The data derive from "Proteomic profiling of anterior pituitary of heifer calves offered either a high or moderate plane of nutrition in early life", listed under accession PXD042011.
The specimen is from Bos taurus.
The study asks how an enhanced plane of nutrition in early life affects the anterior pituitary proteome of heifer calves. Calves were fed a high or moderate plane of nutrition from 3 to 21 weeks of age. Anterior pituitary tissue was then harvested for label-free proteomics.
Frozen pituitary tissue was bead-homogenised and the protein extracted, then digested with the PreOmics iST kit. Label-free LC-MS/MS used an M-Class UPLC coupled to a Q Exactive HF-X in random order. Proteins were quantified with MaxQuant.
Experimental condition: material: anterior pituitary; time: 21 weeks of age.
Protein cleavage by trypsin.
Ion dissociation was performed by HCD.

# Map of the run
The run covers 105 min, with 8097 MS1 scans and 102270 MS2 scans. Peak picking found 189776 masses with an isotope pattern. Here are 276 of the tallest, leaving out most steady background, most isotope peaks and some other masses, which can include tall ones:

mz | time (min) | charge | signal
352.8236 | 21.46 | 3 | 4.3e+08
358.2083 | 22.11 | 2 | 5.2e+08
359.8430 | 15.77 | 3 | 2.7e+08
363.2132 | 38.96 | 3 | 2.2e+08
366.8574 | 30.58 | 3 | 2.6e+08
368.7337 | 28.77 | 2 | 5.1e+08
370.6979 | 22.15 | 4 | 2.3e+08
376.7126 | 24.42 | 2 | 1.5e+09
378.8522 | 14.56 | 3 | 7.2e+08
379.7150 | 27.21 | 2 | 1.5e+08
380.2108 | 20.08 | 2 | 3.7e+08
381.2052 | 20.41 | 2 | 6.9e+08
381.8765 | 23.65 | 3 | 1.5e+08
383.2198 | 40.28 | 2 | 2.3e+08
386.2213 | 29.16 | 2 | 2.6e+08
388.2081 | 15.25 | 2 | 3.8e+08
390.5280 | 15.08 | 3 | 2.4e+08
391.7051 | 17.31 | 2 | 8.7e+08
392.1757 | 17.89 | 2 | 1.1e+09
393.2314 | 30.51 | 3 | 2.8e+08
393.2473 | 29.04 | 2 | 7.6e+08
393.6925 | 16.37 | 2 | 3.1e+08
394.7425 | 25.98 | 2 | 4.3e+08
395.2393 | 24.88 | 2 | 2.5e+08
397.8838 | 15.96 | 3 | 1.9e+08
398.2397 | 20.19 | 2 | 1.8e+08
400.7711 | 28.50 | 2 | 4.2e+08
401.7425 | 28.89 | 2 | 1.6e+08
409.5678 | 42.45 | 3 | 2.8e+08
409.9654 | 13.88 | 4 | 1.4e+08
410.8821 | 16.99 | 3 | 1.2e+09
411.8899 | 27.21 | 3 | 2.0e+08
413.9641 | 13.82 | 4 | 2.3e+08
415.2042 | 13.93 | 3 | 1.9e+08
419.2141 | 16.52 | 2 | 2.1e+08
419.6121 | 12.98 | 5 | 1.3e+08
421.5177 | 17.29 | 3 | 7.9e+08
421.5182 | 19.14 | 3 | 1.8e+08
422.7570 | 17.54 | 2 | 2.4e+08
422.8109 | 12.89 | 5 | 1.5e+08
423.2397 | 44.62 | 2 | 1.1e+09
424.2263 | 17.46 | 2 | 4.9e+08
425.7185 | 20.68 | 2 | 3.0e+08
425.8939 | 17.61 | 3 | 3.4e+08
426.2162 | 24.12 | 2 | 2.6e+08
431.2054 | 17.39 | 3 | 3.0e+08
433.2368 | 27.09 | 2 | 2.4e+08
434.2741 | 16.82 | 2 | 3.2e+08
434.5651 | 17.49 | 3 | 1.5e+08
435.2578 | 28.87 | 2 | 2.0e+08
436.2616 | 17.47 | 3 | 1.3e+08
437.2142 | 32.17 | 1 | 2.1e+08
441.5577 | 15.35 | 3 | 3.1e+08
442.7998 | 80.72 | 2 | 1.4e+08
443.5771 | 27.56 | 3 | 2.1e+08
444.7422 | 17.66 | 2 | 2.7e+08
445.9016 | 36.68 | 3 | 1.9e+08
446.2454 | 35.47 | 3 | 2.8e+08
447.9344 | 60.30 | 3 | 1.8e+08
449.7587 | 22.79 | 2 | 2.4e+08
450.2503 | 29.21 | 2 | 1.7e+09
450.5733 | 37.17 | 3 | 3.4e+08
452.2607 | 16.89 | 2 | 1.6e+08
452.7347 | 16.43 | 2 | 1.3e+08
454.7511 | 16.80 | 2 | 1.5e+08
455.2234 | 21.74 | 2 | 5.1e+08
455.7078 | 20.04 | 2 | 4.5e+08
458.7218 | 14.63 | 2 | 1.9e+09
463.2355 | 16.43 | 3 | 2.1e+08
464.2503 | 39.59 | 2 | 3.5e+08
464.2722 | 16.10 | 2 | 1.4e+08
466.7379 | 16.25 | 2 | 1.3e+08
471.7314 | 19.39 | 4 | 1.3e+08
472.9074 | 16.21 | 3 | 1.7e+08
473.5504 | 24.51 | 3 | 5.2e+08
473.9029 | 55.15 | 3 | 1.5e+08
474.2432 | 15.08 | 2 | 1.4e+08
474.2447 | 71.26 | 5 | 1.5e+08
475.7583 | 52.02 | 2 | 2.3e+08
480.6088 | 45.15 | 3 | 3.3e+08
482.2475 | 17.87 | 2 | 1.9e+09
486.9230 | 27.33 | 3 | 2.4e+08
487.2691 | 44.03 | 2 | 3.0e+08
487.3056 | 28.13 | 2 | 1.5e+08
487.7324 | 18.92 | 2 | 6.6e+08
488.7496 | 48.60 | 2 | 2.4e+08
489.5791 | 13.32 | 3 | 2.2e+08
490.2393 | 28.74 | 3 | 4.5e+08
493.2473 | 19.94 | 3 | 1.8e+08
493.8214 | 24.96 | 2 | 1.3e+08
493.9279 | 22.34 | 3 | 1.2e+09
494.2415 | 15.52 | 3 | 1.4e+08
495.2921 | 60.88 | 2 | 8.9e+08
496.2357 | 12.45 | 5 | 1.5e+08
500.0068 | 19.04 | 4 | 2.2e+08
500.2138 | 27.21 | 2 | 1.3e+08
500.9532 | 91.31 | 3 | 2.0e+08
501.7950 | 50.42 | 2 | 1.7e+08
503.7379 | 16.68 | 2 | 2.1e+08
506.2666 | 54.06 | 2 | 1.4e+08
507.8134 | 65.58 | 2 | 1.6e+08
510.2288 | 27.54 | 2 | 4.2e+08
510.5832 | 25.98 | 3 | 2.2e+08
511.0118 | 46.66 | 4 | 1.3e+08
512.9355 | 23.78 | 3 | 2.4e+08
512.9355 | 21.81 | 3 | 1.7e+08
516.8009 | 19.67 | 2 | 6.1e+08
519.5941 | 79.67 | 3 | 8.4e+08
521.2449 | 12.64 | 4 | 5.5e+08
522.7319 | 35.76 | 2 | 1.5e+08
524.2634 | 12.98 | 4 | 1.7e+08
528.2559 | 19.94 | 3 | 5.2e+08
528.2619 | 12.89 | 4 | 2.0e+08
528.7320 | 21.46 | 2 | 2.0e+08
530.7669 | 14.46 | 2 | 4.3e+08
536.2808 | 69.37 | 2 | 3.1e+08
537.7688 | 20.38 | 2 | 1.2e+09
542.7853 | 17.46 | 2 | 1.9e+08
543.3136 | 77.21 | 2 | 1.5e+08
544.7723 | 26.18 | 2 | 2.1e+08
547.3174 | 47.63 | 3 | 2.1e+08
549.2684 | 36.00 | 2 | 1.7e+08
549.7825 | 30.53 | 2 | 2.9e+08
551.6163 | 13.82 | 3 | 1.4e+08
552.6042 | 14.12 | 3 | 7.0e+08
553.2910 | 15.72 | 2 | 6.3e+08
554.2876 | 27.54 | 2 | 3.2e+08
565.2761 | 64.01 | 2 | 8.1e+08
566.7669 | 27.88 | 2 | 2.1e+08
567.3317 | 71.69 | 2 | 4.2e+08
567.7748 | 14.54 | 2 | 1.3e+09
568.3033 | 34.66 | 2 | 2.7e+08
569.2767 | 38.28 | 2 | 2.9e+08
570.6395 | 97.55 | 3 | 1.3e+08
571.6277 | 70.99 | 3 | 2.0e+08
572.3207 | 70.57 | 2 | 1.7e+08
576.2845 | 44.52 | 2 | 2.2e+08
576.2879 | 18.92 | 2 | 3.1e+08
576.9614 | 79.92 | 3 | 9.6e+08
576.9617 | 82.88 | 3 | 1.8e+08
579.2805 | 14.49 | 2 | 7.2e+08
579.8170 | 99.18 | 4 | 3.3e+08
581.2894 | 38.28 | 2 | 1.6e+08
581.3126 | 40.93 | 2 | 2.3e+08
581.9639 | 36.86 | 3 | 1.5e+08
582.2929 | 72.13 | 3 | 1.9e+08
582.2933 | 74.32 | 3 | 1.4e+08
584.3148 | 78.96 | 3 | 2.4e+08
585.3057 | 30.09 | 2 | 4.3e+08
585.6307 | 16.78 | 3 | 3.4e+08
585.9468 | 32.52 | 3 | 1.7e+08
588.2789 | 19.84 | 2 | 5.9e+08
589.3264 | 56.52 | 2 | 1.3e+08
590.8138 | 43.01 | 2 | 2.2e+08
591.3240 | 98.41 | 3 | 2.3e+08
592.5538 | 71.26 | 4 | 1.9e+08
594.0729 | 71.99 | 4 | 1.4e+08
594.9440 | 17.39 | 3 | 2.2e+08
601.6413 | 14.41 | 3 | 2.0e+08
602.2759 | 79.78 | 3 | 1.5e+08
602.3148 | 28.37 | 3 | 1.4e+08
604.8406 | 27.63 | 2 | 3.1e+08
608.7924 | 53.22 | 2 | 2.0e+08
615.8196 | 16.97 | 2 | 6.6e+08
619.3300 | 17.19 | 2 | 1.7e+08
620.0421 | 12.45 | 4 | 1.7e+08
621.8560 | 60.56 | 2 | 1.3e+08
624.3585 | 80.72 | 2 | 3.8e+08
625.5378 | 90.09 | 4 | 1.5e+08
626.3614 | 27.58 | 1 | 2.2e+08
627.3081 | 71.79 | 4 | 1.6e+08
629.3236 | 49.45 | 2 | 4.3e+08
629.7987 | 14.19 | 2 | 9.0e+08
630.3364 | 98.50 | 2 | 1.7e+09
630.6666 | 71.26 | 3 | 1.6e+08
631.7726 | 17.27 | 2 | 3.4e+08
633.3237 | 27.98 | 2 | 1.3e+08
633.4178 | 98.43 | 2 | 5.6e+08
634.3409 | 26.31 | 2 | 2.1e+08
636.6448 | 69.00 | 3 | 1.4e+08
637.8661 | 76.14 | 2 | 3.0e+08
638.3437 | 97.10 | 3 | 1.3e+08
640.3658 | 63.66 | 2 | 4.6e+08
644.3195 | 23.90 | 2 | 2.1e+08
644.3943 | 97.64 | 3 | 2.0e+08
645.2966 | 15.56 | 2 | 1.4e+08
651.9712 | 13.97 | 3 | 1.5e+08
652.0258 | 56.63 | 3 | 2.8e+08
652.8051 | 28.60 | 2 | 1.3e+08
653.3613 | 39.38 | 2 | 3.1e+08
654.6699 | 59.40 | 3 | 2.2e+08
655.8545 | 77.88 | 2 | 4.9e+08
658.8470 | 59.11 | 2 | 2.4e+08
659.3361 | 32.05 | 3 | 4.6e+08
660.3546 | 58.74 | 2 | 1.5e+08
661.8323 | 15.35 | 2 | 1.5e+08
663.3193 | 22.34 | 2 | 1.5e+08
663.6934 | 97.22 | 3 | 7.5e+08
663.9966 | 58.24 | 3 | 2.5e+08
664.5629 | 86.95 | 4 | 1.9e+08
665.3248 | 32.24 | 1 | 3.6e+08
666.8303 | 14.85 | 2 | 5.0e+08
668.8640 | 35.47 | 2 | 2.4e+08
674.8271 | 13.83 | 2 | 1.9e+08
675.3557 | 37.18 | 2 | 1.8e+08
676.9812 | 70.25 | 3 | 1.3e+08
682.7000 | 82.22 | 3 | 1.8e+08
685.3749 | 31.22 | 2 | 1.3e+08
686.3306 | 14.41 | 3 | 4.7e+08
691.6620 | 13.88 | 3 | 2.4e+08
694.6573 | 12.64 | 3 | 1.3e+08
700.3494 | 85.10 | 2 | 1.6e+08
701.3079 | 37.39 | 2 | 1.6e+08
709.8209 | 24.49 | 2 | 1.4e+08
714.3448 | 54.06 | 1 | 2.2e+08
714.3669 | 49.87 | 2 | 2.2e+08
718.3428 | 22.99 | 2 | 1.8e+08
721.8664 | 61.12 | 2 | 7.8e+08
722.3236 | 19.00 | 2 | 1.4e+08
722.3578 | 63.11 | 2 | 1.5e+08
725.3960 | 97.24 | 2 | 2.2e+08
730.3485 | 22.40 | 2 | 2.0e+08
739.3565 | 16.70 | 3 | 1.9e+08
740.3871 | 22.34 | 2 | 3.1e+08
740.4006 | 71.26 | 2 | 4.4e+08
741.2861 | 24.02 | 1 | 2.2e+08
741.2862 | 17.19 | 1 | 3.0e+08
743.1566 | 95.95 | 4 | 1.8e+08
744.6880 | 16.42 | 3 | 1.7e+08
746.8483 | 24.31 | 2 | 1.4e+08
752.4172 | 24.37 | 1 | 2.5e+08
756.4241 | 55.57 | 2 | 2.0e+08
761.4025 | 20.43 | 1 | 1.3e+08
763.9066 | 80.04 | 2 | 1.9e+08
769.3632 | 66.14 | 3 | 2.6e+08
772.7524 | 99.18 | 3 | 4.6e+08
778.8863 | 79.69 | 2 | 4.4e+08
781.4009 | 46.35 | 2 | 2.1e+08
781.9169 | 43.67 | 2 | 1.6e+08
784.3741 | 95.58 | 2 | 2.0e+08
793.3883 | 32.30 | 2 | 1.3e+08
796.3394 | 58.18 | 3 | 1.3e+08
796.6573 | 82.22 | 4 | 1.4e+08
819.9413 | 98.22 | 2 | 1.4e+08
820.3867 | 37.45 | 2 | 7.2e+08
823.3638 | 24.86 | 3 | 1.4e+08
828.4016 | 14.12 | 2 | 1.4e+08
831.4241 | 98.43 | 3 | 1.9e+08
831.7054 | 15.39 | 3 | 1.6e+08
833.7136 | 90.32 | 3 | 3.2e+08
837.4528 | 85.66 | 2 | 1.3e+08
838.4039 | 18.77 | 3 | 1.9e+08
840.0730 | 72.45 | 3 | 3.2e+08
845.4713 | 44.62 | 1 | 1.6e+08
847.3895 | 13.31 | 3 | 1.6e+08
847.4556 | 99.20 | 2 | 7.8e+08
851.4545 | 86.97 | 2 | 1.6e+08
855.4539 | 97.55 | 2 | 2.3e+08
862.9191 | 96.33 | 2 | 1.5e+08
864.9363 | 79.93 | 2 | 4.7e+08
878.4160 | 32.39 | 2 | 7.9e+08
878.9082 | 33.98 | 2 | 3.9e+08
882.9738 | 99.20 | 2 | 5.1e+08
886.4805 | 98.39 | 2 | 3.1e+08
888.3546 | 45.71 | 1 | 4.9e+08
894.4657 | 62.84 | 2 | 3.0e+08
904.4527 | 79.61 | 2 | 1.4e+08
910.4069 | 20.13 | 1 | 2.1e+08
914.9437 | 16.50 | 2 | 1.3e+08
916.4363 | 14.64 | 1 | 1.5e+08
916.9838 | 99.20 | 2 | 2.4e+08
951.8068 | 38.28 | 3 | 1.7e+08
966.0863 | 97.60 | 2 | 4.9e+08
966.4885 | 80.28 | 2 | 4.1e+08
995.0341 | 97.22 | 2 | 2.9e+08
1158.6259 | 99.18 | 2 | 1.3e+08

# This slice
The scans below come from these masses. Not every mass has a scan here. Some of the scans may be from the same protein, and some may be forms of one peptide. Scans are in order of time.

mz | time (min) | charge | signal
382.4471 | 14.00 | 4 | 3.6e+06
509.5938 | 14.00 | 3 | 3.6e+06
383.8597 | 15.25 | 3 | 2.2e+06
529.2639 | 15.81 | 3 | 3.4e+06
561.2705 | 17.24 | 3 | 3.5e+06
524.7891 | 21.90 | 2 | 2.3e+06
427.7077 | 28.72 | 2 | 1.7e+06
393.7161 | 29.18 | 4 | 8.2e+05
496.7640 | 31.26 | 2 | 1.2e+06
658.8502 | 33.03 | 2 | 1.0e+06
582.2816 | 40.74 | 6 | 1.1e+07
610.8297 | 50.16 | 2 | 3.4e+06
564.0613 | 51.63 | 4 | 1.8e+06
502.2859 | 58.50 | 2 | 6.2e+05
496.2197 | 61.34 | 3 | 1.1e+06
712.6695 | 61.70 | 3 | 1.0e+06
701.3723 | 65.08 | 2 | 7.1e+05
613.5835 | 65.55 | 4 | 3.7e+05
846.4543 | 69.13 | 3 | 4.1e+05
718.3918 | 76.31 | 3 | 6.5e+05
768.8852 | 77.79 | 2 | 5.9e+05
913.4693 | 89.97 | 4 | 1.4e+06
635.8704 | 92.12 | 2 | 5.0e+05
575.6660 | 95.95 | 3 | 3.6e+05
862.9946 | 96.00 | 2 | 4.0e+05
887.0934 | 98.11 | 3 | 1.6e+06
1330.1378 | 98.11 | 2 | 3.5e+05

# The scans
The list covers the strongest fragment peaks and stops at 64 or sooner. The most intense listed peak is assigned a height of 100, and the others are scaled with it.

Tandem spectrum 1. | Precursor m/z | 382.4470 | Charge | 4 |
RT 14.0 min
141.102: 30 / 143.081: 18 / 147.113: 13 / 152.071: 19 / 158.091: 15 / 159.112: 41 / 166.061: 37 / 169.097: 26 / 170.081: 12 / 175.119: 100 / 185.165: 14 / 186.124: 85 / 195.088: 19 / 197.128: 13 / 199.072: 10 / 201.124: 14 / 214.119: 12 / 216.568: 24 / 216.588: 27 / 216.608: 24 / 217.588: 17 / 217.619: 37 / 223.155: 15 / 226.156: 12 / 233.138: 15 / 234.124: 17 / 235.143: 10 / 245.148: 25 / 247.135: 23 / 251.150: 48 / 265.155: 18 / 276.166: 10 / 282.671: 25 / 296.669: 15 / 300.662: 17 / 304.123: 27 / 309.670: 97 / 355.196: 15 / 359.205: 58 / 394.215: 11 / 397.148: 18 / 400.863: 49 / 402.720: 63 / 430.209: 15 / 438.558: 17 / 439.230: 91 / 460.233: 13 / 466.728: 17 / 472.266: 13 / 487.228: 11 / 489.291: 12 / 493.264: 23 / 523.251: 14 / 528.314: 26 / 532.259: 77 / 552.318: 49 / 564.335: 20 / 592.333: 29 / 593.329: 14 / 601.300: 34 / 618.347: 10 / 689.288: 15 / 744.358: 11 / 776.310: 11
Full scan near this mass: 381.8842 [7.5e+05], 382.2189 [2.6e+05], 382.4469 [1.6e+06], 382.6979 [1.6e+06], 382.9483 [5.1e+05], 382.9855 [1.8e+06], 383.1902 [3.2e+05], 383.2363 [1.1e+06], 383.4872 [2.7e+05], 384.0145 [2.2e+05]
Ion assignments: y1 (175.12) | y4 (489.29) | y4^2 (245.15) | y5^2 (309.67) | y6^2 (359.21) | y7^2 (402.72) | y8^2 (460.23) | y10^2 (532.26) | y11^3 (400.86) | y12^3 (438.56) | b2 (214.12) | y1-NH3 (158.09) | y4-NH3 (472.27) | y5-H2O^2 (300.66) | y10-H2O^2 (523.25) | a2 (186.12) | int(HG) (195.09) | int(IH-CO) (223.16) | int(IH) (251.15) | int(HGSD) (397.15)
Putative peptide: NVIHGSDSVESARR (prob. 99%)

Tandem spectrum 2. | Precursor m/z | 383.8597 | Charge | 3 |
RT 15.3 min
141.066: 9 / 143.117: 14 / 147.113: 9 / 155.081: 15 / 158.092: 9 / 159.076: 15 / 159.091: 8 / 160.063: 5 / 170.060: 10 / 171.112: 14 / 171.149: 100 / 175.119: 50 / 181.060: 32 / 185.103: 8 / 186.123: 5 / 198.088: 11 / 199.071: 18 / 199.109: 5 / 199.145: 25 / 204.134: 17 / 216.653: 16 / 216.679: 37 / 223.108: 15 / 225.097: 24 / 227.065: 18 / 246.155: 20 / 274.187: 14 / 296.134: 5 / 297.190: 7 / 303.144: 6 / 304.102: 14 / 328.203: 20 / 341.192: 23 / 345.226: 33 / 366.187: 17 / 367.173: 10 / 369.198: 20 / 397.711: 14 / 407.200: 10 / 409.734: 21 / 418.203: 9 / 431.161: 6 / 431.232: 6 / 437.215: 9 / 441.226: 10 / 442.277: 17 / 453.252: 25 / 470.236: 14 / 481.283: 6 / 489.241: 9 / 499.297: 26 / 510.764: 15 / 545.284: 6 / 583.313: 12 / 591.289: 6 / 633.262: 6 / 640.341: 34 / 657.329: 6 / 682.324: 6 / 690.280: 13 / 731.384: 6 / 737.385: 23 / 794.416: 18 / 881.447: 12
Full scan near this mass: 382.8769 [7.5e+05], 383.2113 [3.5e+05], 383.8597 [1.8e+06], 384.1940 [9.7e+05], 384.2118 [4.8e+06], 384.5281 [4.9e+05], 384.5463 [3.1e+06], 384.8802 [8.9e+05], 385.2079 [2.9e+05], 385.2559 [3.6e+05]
Ion assignments: y1 (175.12) | y2 (274.19) | y3 (345.23) | y4 (442.28) | y5 (499.30) | y6^2 (328.20) | y7^2 (409.73) | y8^2 (453.25) | y9^2 (510.76) | y1-NH3 (158.09) | b2-H2O (227.07) | b5-H2O (633.26) | b6-H2O (690.28) | int(SYR) (407.20)
Putative peptide: EDSYRGPAVR (prob. 99%)

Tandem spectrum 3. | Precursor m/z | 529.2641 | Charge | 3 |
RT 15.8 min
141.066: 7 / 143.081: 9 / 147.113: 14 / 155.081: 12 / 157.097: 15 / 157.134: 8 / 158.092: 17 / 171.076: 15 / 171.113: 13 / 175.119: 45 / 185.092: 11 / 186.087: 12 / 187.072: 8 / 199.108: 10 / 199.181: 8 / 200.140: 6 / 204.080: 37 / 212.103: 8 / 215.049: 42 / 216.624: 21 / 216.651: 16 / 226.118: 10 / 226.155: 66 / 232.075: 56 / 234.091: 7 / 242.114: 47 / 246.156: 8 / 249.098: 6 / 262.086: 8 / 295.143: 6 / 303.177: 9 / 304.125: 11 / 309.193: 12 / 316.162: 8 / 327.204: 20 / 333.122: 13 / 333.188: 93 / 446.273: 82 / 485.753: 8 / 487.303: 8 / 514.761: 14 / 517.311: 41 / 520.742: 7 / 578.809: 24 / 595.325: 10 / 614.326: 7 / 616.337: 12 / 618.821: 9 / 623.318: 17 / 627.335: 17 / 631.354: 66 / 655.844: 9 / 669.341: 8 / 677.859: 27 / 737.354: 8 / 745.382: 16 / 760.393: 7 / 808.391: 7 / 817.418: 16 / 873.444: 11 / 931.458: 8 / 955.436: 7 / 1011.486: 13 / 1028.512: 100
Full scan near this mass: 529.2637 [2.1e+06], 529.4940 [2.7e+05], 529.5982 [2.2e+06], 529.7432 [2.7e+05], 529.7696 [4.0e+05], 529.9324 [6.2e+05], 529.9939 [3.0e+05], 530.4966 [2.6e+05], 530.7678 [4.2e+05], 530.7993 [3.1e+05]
Ion assignments: y1 (175.12) | y2 (246.16) | y3 (333.19) | y4 (446.27) | y5 (517.31) | y6 (631.35) | y7 (760.39) | y8 (817.42) | y9 (931.46) | y10 (1028.51) | y10^2 (514.76) | y11^2 (578.81) | y12^2 (627.34) | y13^2 (677.86) | b2 (232.08) | b3 (333.12) | b9 (955.44) | y1-NH3 (158.09) | y3-NH3 (316.16) | y6-NH3 (614.33) | y10-NH3 (1011.49) | y12-NH3^2 (618.82) | y13-NH3^2 (669.34) | a2 (204.08) | int(TP-CO) (171.11) | int(NA) (186.09) | int(GE) (187.07) | int(TP) (199.11) | int(PN) (212.10) | int(PK) (226.16) | int(C[Carbamidomethyl]T-CO) (234.09) | int(C[Carbamidomethyl]T) (262.09) | int(TPK-H2O) (309.19) | int(TPK) (327.20) | int(PKPNGE) (623.32)
Putative peptide: AC[Carbamidomethyl]TPKPNGENAISAR (prob. 99%)

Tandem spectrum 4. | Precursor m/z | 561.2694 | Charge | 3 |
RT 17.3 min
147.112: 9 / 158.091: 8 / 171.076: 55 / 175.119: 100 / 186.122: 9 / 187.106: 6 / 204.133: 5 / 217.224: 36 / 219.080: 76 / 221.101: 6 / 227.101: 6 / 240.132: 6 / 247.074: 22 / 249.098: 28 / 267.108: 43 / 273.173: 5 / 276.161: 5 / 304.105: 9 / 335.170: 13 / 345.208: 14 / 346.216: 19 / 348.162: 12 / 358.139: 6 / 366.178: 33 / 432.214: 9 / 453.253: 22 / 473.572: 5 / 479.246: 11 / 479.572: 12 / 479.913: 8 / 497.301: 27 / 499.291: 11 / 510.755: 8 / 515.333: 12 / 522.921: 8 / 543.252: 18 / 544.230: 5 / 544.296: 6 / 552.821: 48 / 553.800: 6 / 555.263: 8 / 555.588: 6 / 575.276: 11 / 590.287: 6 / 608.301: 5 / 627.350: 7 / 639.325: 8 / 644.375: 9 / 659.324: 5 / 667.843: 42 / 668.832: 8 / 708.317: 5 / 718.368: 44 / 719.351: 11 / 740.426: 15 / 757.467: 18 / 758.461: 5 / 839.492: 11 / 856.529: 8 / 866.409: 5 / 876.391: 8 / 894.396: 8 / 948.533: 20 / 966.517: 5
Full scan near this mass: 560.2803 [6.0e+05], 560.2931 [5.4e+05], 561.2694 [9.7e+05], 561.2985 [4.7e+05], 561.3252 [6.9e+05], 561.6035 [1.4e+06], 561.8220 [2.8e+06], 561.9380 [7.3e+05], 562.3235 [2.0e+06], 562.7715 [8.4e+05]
Against scan 2, the neutral mass is about 532.23 Da heavier. The peaks in common include scan 2's y1, y5, y8^2 and y9^2.
Ion assignments: y1 (175.12) | y5 (499.29) | y8^2 (453.25) | y9^2 (510.76) | y10^2 (575.28) | y11^2 (639.33) | y12^2 (667.84) | y13^2 (718.37) | y13^3 (479.25) | b2 (247.07) | y1-NH3 (158.09) | y12-NH3^2 (659.32) | a2 (219.08) | parent-H2O^3 (555.26) | parent-NH3^3 (555.59)
Putative peptide: DMTGKEDSYRGPAVR (prob. 99%)

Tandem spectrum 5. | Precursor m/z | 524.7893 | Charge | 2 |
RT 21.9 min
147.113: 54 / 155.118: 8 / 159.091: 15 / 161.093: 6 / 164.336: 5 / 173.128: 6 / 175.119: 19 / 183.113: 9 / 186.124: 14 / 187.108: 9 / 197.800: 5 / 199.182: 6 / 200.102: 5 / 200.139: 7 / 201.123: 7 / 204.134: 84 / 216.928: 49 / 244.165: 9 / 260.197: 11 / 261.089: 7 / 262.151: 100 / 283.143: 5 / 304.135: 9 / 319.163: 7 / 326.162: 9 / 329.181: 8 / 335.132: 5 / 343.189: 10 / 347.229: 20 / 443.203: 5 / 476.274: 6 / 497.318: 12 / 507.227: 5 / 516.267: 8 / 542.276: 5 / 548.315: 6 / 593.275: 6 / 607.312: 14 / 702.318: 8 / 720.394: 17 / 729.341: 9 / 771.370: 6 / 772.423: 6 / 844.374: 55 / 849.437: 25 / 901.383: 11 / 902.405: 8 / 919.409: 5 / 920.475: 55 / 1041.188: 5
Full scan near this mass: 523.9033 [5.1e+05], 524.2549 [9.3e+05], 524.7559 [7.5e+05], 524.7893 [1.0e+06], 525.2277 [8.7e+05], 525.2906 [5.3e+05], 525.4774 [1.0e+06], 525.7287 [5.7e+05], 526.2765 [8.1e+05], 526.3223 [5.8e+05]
Ion assignments: y1 (147.11) | y2 (260.20) | y3 (347.23) | y4 (476.27) | y5 (607.31) | y6 (720.39) | y7 (849.44) | y8 (920.48) | b2 (200.14) | b3 (329.18) | b2-NH3 (183.11) | b7-H2O (771.37)
Putative peptide: KAEIMESIK (prob. 99%)

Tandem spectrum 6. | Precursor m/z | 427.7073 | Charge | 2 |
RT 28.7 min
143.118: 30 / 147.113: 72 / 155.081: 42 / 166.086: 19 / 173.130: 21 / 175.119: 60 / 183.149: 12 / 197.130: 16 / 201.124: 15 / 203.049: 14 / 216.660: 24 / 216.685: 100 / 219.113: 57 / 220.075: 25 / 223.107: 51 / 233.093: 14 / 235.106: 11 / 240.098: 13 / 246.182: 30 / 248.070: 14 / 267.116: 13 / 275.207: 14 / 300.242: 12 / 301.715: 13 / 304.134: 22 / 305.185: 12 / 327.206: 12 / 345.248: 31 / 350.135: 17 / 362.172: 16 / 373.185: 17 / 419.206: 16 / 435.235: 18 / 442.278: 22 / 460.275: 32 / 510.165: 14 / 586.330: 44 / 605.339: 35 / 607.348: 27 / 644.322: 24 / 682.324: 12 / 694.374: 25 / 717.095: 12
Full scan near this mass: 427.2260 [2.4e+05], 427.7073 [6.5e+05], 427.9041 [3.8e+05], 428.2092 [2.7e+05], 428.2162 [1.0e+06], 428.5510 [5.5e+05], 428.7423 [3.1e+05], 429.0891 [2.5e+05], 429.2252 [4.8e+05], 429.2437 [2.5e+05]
Ion assignments: y1 (147.11) | y2 (246.18) | y3 (345.25) | y4 (460.28) | y5 (607.35) | y6 (694.37) | b2 (248.07) | b4 (510.17) | a2 (220.08) | int(SFD) (350.14) | int(FDV) (362.17)
Putative peptide: C[Carbamidomethyl]SFDVVK (prob. 99%)

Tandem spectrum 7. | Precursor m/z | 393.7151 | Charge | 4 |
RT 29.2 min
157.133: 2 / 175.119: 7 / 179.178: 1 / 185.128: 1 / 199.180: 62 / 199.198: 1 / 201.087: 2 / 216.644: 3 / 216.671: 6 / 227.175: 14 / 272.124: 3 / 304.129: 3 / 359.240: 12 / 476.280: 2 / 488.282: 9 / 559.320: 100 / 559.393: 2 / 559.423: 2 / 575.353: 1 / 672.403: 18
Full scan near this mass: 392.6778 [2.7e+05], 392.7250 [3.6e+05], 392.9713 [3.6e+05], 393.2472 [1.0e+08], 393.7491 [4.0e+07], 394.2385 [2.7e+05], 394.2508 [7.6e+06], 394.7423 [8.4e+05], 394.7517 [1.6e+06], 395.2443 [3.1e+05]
Ion assignments: y1 (175.12) | y5 (559.32) | y6 (672.40) | b2 (227.18) | a2 (199.18)
Putative peptide: LIRSEDGEIVSTPR (prob. 90%)

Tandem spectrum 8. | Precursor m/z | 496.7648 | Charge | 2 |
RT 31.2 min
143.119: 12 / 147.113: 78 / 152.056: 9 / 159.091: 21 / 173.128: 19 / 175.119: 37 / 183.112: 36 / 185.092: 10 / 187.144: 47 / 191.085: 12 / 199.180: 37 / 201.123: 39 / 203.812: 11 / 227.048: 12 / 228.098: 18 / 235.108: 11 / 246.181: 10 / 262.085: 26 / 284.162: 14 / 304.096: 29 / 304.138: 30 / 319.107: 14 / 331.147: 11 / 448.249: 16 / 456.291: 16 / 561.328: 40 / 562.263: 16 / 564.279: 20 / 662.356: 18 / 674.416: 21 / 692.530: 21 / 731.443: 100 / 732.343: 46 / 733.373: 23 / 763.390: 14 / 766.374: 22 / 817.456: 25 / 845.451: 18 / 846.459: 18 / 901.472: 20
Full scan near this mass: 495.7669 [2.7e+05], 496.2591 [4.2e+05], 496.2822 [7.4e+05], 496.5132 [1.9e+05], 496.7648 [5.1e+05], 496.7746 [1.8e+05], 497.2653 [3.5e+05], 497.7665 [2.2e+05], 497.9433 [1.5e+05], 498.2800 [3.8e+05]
Ion assignments: y1 (175.12) | y4 (448.25) | y5 (561.33) | y6 (674.42) | y7 (731.44) | b2 (262.09) | b3 (319.11)
Putative peptide: TC[Carbamidomethyl]GLISSVR (prob. 99%)

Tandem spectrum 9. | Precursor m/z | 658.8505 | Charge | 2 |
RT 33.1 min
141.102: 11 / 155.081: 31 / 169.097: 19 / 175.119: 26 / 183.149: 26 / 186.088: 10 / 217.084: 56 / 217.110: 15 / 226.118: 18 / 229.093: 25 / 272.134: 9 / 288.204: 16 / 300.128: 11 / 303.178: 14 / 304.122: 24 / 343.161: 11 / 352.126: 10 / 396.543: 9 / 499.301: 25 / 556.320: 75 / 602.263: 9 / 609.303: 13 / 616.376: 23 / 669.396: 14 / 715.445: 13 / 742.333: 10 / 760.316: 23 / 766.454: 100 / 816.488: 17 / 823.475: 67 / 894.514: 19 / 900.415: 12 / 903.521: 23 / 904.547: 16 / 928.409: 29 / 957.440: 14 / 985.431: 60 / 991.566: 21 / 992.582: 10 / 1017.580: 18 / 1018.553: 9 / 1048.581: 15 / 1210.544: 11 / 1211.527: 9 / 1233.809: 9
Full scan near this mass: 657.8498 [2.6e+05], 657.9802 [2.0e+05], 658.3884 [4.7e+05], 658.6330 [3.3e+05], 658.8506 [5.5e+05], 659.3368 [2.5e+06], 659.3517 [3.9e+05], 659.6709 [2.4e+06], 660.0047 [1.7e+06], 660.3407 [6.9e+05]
Ion assignments: y1 (175.12) | y2 (288.20) | y5 (616.38) | y6 (715.45) | y7 (816.49) | y8 (903.52) | y9 (1017.58) | b3 (229.09) | b4 (300.13) | b7 (602.26) | a4 (272.13)
Putative peptide: GGNANSTVTQVLR (prob. 99%)
Likely interfering peptide: SGDRGETGPAGPAGPIGPVGAR, charge 3, m/z 659.34; its peaks: y3 (303.18) | y5 (499.30) | y6 (556.32) | b8 (760.32) | y8 (766.45) | y9 (823.48) | y10 (894.51) | b10 (928.41) | b11 (985.43) | y11 (991.57) | y12 (1048.58) | b14 (1210.54)

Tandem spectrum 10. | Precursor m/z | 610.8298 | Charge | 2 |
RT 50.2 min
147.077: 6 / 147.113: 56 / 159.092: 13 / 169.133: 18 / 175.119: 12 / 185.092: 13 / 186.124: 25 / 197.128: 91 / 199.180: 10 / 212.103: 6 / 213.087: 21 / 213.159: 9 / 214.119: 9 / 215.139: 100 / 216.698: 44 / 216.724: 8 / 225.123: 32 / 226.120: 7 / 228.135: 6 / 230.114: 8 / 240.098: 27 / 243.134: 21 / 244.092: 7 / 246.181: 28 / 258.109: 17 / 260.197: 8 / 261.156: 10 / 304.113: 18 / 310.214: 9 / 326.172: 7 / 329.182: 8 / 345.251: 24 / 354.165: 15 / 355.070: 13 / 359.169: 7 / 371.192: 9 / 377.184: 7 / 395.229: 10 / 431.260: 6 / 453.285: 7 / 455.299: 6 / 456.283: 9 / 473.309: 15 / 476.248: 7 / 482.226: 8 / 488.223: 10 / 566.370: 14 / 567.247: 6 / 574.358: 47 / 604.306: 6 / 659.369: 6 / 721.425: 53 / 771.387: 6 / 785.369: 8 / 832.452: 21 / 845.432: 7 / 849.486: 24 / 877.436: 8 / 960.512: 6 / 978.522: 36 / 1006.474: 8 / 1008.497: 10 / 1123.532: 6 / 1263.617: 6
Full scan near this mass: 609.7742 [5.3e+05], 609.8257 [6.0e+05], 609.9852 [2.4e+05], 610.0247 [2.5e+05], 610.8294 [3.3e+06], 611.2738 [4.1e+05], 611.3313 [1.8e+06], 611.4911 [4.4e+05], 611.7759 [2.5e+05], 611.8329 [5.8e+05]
Ion assignments: y1 (147.11) | y2 (246.18) | y3 (345.25) | y4 (473.31) | y5 (574.36) | y6 (721.43) | y7 (849.49) | y8 (978.52) | b2 (243.13) | y4-H2O (455.30) | y4-NH3 (456.28) | y7-NH3 (832.45) | y8-H2O (960.51) | b2-H2O (225.12) | b3-H2O (354.17) | b4-H2O (482.23) | a2 (215.14) | int(TQ-H2O) (212.10) | int(QV) (228.14) | int(TQ) (230.11) | int(EQ-H2O) (240.10) | int(EQ) (258.11) | int(TQV) (329.18) | int(LEQ) (371.19) | int(QFT) (377.18) | int(FTQV) (476.25)
Putative peptide: ELEQFTQVVK (prob. 99%)

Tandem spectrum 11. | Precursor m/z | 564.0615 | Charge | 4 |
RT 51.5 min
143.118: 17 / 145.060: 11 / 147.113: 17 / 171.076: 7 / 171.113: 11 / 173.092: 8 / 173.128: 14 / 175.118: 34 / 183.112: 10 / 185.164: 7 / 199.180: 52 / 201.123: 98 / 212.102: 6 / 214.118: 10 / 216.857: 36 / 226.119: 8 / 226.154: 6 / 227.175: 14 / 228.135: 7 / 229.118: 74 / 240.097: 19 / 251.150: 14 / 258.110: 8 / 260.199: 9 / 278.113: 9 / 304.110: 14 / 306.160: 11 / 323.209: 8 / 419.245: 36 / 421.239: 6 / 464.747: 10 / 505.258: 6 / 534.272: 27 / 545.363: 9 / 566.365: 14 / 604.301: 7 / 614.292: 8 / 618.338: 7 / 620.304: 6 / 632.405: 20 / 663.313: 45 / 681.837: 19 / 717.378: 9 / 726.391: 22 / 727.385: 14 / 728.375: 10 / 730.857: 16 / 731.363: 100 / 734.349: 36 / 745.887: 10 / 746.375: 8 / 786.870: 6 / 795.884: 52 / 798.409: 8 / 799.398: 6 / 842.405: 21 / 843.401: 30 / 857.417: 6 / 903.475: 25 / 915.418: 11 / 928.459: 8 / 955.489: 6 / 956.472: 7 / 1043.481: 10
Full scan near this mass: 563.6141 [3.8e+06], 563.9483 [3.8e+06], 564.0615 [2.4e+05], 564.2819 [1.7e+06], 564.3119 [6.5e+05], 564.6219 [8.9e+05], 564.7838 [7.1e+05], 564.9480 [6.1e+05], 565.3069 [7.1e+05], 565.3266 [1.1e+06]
Ion assignments: y1 (147.11) | y7 (726.39) | b2 (227.18) | b3-H2O (323.21) | a2 (199.18)
Putative peptide: IINEVKPTEIYNLGAQSHVK (prob. 60%); alternatively anything else (prob. 40%)

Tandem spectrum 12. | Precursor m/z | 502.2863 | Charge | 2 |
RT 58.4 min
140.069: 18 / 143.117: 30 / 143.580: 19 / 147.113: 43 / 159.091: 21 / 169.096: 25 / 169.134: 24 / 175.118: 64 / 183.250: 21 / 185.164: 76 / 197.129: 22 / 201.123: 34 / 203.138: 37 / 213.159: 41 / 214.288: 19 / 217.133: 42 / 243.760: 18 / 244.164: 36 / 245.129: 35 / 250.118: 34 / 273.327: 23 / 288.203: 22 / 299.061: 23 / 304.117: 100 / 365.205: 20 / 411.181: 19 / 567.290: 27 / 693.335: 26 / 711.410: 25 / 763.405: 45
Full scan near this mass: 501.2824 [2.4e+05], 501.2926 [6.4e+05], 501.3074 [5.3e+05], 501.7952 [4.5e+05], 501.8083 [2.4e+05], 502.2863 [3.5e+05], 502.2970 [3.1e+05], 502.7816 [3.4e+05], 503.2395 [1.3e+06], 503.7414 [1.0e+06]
Ion assignments: -
Putative peptide: no confident match

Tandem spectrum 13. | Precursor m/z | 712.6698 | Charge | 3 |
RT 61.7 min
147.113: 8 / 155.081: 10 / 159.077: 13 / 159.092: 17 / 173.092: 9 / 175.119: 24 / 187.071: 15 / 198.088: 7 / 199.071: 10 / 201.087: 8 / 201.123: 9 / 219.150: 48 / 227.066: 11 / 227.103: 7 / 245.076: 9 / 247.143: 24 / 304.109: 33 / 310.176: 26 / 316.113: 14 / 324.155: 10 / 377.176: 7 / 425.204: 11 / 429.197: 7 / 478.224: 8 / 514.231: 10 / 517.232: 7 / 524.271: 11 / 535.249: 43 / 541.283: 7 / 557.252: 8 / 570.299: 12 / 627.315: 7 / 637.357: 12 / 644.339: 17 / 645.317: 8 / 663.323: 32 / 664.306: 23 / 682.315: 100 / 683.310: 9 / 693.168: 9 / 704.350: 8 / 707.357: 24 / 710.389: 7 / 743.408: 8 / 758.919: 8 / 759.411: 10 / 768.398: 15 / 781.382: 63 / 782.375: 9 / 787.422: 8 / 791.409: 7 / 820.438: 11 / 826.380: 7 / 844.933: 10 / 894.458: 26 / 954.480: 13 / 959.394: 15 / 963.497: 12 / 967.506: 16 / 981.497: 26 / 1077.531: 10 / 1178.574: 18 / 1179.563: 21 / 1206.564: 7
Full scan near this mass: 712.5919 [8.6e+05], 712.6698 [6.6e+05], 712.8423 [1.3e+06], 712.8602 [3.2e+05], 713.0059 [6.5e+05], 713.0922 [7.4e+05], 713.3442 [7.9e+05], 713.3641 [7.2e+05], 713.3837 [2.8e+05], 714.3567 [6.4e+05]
Ion assignments: y1 (147.11) | y2 (310.18) | y3 (425.20) | y4 (524.27) | y5 (637.36) | y6 (768.40) | y7 (954.48) | b6 (663.32) | b7 (826.38) | y9-H2O (1178.57) | y9-NH3 (1179.56) | b6-H2O (645.32) | W immonium (159.09)
Putative peptide: RFNSGTYNNQWMIVDYK (prob. 99%)
Likely interfering peptide: IGEEQSAEDAEDGPPELLFIHGGHTAK, charge 4, m/z 712.59; its peaks: b4 (429.20) | y6 (570.30) | y7 (707.36) | b9 (959.39) | y9 (967.51)

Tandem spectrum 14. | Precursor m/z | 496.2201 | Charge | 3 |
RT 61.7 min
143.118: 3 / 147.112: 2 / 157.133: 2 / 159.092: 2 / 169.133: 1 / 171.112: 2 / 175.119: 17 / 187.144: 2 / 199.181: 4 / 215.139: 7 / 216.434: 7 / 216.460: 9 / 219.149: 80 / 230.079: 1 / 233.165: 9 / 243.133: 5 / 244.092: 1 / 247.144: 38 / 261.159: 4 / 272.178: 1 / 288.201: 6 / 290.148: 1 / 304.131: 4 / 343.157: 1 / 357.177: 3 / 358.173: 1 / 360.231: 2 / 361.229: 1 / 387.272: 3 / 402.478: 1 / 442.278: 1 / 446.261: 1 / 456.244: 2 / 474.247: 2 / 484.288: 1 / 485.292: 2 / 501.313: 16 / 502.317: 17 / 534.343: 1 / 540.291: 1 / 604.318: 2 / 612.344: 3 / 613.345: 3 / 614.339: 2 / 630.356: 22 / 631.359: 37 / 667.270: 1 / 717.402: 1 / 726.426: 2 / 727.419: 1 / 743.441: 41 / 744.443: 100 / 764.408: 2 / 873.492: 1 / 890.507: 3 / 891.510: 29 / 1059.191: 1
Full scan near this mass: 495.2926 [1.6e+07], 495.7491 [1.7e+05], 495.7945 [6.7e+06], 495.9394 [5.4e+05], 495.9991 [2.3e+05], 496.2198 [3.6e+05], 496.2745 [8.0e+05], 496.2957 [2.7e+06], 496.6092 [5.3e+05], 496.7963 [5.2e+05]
Ion assignments: -
Putative peptide: no reliable match
A peptide near this m/z would explain some peaks: VFLENVIR, charge 2, m/z 495.29; its peaks: y1 (175.12) | b2 (247.14) | y2 (288.20) | b3 (360.23) | y3 (387.27) | y4 (501.31) | y5 (630.36) | y6 (743.44) | y7 (890.51)

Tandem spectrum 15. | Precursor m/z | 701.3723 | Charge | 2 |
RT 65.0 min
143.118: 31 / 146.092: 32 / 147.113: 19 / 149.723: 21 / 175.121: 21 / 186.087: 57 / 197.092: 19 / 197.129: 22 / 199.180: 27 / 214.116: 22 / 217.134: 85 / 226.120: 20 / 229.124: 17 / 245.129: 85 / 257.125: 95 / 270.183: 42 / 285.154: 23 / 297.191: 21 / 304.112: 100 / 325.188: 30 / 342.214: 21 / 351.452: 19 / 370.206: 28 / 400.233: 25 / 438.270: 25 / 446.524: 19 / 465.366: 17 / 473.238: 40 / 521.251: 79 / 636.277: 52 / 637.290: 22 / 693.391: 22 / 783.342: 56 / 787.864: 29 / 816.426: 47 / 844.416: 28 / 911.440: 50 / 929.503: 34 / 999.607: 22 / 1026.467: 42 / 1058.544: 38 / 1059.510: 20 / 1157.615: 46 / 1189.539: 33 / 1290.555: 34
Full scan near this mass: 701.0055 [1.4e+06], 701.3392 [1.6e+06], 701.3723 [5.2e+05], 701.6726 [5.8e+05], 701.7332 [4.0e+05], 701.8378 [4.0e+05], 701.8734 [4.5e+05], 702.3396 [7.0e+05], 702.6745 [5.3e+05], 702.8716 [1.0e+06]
Ion assignments: y1 (175.12) | y4 (400.23) | y8 (816.43) | y9 (929.50) | y10 (1058.54) | y11 (1157.62) | b2 (245.13) | b4 (473.24) | a2 (217.13) | int(PAG) (226.12) | int(DTS) (304.11)
Putative peptide: PFVELDTSLPAGR (prob. 99%)

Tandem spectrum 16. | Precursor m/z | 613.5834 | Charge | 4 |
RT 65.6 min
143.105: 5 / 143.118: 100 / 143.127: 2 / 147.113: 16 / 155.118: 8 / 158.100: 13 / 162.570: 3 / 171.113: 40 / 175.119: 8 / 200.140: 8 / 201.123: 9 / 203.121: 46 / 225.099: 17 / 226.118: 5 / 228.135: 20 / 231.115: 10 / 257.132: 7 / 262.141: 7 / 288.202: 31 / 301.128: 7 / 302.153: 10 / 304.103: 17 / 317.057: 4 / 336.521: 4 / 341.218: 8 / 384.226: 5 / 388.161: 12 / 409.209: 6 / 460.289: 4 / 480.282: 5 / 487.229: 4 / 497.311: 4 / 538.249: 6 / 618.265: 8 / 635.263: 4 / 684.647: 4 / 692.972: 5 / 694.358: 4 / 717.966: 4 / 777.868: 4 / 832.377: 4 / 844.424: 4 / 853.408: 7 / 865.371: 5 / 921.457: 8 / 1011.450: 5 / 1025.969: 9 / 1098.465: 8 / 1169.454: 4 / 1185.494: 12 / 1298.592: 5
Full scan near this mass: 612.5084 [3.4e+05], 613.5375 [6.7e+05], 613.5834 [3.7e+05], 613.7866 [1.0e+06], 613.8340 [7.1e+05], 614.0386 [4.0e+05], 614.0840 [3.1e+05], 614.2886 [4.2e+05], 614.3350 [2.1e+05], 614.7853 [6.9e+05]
Ion assignments: y1 (175.12) | y2 (288.20) | y7 (853.41) | y12^2 (694.36) | y16^2 (844.42) | y18^2 (921.46) | b4 (384.23) | b5 (497.31) | b5-NH3 (480.28)
Putative peptide: GVINIIPGSGGVVGQHLSEHPDIR (prob. 90%)

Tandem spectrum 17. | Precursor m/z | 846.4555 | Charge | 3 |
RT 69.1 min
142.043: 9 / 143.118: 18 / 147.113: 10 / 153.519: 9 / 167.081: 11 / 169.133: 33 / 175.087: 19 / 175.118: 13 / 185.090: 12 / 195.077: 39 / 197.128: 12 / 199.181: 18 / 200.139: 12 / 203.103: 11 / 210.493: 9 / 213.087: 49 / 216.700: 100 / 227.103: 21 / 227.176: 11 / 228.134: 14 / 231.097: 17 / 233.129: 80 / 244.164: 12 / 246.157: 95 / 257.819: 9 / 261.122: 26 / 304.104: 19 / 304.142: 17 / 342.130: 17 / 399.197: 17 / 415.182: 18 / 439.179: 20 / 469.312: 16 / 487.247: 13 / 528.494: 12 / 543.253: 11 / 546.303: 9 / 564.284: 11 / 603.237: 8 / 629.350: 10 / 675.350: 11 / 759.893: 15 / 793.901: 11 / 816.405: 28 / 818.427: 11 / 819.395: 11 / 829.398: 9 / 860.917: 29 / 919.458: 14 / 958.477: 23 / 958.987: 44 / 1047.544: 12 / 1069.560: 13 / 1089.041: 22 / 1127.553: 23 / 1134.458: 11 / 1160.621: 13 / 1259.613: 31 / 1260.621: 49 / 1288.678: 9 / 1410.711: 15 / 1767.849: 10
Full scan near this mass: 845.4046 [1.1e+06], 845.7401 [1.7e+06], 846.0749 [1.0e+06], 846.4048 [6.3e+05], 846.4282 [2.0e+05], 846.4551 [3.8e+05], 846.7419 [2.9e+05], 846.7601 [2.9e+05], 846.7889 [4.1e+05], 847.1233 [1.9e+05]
Ion assignments: y1 (175.12) | y5 (546.30) | y6 (675.35) | y8 (919.46) | y9 (1047.54) | y10 (1160.62) | y11 (1288.68) | b2 (228.13) | b4 (469.31) | a2 (200.14)
Putative peptide: INKIENISSLHQLQMLELGSNR (prob. 90%)

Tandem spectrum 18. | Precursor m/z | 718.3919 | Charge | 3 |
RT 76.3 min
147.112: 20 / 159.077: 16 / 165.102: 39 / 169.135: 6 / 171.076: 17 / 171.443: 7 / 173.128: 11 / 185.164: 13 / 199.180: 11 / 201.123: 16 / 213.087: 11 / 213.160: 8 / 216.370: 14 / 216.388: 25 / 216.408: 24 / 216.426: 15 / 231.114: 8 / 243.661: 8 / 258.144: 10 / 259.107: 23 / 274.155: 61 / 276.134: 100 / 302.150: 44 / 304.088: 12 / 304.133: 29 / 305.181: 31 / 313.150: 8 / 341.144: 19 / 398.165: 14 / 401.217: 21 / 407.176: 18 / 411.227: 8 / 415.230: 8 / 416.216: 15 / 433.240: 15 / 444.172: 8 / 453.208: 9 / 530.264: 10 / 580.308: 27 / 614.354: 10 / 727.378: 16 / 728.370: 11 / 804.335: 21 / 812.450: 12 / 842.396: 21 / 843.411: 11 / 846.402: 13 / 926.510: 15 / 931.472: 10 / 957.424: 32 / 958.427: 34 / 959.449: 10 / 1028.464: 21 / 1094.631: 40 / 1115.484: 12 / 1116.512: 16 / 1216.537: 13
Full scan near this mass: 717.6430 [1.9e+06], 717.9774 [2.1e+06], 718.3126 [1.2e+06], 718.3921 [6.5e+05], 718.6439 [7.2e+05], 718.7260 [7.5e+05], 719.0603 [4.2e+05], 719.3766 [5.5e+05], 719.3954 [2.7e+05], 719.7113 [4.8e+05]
Ion assignments: y1 (147.11) | y6 (614.35) | y11 (1094.63) | y16^2 (812.45) | y18^2 (926.51) | b2 (302.15) | b3 (401.22) | b4 (530.26) | y2-H2O (258.14) | a2 (274.16)
Putative peptide: [Carbamidomethyl]-PFVELDTSLPAGRVPAGLEK (prob. 35%); alternatively anything else (prob. 65%)

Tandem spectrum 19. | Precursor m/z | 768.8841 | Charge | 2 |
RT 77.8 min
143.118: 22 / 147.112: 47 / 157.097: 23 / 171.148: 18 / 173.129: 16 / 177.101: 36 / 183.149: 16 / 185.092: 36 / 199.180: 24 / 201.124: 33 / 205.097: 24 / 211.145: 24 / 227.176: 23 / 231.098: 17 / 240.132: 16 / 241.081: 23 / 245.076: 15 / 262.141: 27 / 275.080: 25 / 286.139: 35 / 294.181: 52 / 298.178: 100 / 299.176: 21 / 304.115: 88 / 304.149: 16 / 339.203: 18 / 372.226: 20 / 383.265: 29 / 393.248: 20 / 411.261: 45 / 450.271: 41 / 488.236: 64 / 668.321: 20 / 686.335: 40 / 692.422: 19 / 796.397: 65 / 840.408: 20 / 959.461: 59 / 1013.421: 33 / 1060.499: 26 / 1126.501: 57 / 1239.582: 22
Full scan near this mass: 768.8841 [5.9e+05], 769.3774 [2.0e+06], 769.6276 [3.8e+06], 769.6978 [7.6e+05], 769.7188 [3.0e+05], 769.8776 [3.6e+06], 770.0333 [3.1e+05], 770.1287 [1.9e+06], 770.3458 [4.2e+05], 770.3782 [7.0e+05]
Ion assignments: y1 (147.11) | y2 (262.14) | y8 (1013.42) | y9 (1126.50) | y10 (1239.58) | b2 (185.09) | b3 (298.18) | b4 (411.26) | y11-NH3^2 (668.32) | b4-H2O (393.25) | a2 (157.10) | a4 (383.27)
Putative peptide: SPLIIFSDC[Carbamidomethyl]ELDK (prob. 99%)

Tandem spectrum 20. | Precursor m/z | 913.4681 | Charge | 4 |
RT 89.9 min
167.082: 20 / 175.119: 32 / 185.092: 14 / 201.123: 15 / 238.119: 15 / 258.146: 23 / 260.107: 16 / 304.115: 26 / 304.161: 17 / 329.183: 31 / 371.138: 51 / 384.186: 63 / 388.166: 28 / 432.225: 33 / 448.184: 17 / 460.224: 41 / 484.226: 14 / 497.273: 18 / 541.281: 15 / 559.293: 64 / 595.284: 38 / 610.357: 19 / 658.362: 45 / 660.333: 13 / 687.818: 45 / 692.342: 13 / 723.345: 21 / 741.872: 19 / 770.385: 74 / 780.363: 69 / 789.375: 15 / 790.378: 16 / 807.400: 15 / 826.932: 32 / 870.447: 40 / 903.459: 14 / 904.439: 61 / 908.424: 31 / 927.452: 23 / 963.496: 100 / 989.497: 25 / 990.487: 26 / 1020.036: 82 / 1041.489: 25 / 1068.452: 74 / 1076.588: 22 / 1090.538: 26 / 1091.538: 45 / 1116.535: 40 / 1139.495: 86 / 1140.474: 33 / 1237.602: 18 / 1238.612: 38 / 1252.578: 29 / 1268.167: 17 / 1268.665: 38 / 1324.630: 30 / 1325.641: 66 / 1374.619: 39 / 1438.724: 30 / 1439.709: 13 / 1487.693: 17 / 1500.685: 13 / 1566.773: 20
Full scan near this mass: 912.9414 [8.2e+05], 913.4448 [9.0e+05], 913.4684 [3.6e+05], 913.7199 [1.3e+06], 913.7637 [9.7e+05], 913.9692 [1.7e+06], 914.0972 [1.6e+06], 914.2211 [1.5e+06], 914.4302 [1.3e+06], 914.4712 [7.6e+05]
Ion assignments: y1 (175.12) | y13^2 (692.34) | y14^2 (741.87) | y15^2 (770.39) | y16^2 (826.93) | y17^2 (870.45) | y19^2 (963.50) | y20^2 (1020.04) | y21^2 (1076.59) | y25^2 (1268.17) | b3 (258.15) | b4 (329.18) | b5 (460.22) | b6 (559.29) | b7 (658.36) | b12 (1116.54) | b6-H2O (541.28) | int(PSAQ) (384.19) | int(PSAQL) (497.27) | int(PSAQLL) (610.36) | y25^2 isotope (1268.67)
Putative peptide: SGLAMVVNGSAEPSAQLLVSSIGVVGTAEENRGHSAR (prob. 90%)
Likely interfering peptide: VNVHFC[Carbamidomethyl]GINFADILAC[Carbamidomethyl]QGQYQER, charge 3, m/z 913.77; its peaks: y2 (304.16) | y3 (432.23) | y4 (595.28) | y5 (723.35) | y6 (780.36) | y7 (908.42) | b8 (927.45) | y8 (1068.45) | y9 (1139.50) | y10 (1252.58)

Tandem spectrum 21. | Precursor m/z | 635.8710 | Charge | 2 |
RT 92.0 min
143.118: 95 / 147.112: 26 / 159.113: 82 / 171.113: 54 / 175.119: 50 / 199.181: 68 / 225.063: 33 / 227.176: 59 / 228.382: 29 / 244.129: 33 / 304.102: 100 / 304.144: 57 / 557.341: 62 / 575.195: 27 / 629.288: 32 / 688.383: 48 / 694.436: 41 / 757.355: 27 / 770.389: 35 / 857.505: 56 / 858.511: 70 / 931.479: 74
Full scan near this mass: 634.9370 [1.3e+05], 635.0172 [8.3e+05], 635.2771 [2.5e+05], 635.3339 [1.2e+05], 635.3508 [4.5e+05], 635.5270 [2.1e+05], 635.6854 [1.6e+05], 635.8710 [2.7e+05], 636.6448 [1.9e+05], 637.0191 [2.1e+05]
Ion assignments: y1 (175.12) | y5 (557.34) | y6 (688.38) | y8 (931.48) | b2 (227.18) | a2 (199.18)
Putative peptide: LLIGWMPTAIR (prob. 99%)

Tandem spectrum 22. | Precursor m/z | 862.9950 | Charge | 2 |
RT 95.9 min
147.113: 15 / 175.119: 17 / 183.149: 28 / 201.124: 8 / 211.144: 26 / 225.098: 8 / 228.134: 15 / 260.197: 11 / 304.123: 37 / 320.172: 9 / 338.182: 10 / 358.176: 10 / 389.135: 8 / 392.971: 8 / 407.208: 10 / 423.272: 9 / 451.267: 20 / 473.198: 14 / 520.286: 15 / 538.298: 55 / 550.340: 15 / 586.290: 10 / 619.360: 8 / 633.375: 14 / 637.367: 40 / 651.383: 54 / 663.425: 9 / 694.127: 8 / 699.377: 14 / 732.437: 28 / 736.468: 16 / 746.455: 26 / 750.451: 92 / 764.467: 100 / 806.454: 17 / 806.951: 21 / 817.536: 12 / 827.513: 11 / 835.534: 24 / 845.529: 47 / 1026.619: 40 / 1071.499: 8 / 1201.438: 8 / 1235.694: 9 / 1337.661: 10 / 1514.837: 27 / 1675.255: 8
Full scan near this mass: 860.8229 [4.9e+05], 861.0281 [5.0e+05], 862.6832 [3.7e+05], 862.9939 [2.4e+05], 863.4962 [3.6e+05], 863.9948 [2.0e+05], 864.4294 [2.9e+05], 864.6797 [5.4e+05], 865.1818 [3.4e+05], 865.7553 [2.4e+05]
Ion assignments: y1 (147.11) | y2 (260.20) | y10 (1026.62) | y14 (1514.84) | y15^2 (806.45) | b2 (211.14) | b5 (586.29) | b6 (699.38) | y12-NH3^2 (619.36) | a2 (183.15) | y15^2 isotope (806.95)
Putative peptide: LPPYDIPGVVSVVELK (prob. 90%)

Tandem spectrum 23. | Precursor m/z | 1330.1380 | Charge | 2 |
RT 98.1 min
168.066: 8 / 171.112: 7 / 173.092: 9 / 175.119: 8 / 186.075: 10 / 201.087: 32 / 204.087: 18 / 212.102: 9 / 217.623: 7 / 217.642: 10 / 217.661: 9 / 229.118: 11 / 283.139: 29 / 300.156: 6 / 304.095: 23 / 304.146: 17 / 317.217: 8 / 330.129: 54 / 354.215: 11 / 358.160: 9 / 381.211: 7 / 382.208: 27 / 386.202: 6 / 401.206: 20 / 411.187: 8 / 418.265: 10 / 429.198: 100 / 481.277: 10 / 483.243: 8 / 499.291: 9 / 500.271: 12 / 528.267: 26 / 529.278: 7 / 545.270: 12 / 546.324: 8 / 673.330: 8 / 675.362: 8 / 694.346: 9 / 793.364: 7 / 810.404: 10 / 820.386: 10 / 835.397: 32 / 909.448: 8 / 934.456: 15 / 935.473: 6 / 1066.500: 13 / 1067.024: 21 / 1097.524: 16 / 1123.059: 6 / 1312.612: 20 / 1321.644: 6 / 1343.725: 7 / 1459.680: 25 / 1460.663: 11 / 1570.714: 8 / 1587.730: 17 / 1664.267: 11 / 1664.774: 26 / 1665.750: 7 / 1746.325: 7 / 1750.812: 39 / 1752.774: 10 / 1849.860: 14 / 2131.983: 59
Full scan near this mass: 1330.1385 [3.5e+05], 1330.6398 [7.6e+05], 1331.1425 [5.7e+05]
Ion assignments: y3 (317.22) | y4 (418.27) | y5 (546.32) | y6 (675.36) | y7 (835.40) | y8 (934.46) | y9 (1097.52) | y11 (1312.61) | y12 (1459.68) | y13 (1587.73) | y14 (1750.81) | y15 (1849.86) | y18 (2131.98) | y18^2 (1066.50) | b2 (201.09) | b3 (330.13) | b4 (429.20) | b5 (528.27) | b8 (810.40) | y13-NH3 (1570.71) | b4-H2O (411.19) | b8-NH3 (793.36) | a2 (173.09) | a5 (500.27) | parent-NH3^2 (1321.64) | int(AV) (171.11) | int(PN) (212.10) | int(EV) (229.12) | int(PNA) (283.14) | int(EEV) (358.16) | int(VPNA) (382.21) | int(PNAVY) (545.27) | int(PNAVYQ) (673.33)
Putative peptide: AEEVVPNAVYQFSQYVC[Carbamidomethyl]EQTGLK (prob. 99%)

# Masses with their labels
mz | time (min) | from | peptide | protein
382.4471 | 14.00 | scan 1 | NVIHGSDSVESARR | NME3
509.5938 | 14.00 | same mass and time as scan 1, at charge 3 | NVIHGSDSVESARR | NME3
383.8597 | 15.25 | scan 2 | EDSYRGPAVR | COPG1
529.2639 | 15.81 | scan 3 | AC[Carbamidomethyl]TPKPNGENAISAR | PLBD2
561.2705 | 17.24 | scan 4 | DMTGKEDSYRGPAVR | COPG1
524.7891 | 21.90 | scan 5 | KAEIMESIK | SMC1A
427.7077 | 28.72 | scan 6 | C[Carbamidomethyl]SFDVVK | COPG1
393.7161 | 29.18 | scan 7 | LIRSEDGEIVSTPR | NUP160
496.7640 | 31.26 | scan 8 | TC[Carbamidomethyl]GLISSVR | GMDS
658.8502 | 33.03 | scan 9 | GGNANSTVTQVLR | RPF2
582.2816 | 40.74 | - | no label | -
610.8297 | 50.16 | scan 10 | ELEQFTQVVK | NDUFB10
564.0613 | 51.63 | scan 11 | IINEVKPTEIYNLGAQSHVK (uncertain) | GMDS, if the peptide is right
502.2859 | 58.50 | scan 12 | no label | -
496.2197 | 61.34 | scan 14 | no label | -
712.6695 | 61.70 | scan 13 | RFNSGTYNNQWMIVDYK | PLBD2
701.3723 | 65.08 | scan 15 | PFVELDTSLPAGR | DDT
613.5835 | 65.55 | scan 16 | GVINIIPGSGGVVGQHLSEHPDIR | ALDH1L2
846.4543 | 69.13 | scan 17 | INKIENISSLHQLQMLELGSNR | PPP1R7
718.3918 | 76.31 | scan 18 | [Carbamidomethyl]-PFVELDTSLPAGRVPAGLEK (only a guess) | DDT, if the peptide is right
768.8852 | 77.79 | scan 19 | SPLIIFSDC[Carbamidomethyl]ELDK | ALDH1L2
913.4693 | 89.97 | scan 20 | SGLAMVVNGSAEPSAQLLVSSIGVVGTAEENRGHSAR | DDT
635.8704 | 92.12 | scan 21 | LLIGWMPTAIR | NUP160
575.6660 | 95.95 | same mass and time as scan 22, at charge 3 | LPPYDIPGVVSVVELK | NUP160
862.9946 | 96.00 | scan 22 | LPPYDIPGVVSVVELK | NUP160
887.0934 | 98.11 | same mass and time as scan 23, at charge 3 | AEEVVPNAVYQFSQYVC[Carbamidomethyl]EQTGLK | MICOS13
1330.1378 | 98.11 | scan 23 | AEEVVPNAVYQFSQYVC[Carbamidomethyl]EQTGLK | MICOS13

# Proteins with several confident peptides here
- Scans 2, 4 and 6: 3 peptides of Coatomer subunit gamma-1 (COPG1, P53620). These scans cover residues 112-126 and 169-175 of its 874 residues.
- Scans 3 and 13: 2 peptides of Putative phospholipase B-like 2 (PLBD2, Q2KIY5). These scans cover residues 368-384 and 494-508 of its 589 residues.
- Scans 7, 21 and 22: 3 peptides of Nucleoporin 160 (NUP160, F1MZR0). These scans cover residues 209-224, 232-242 and 912-925 of its 1402 residues.
- Scans 15 and 20: 2 peptides of D-dopachrome decarboxylase (DDT, A5PK65). These scans cover residues 2-14 and 44-80 of its 118 residues. Scan 18 may belong here too.
- Scans 16 and 19: 2 peptides of formyltetrahydrofolate dehydrogenase (ALDH1L2, A0AAA9T8F7). These scans cover residues 667-690 and 724-736 of its 948 residues.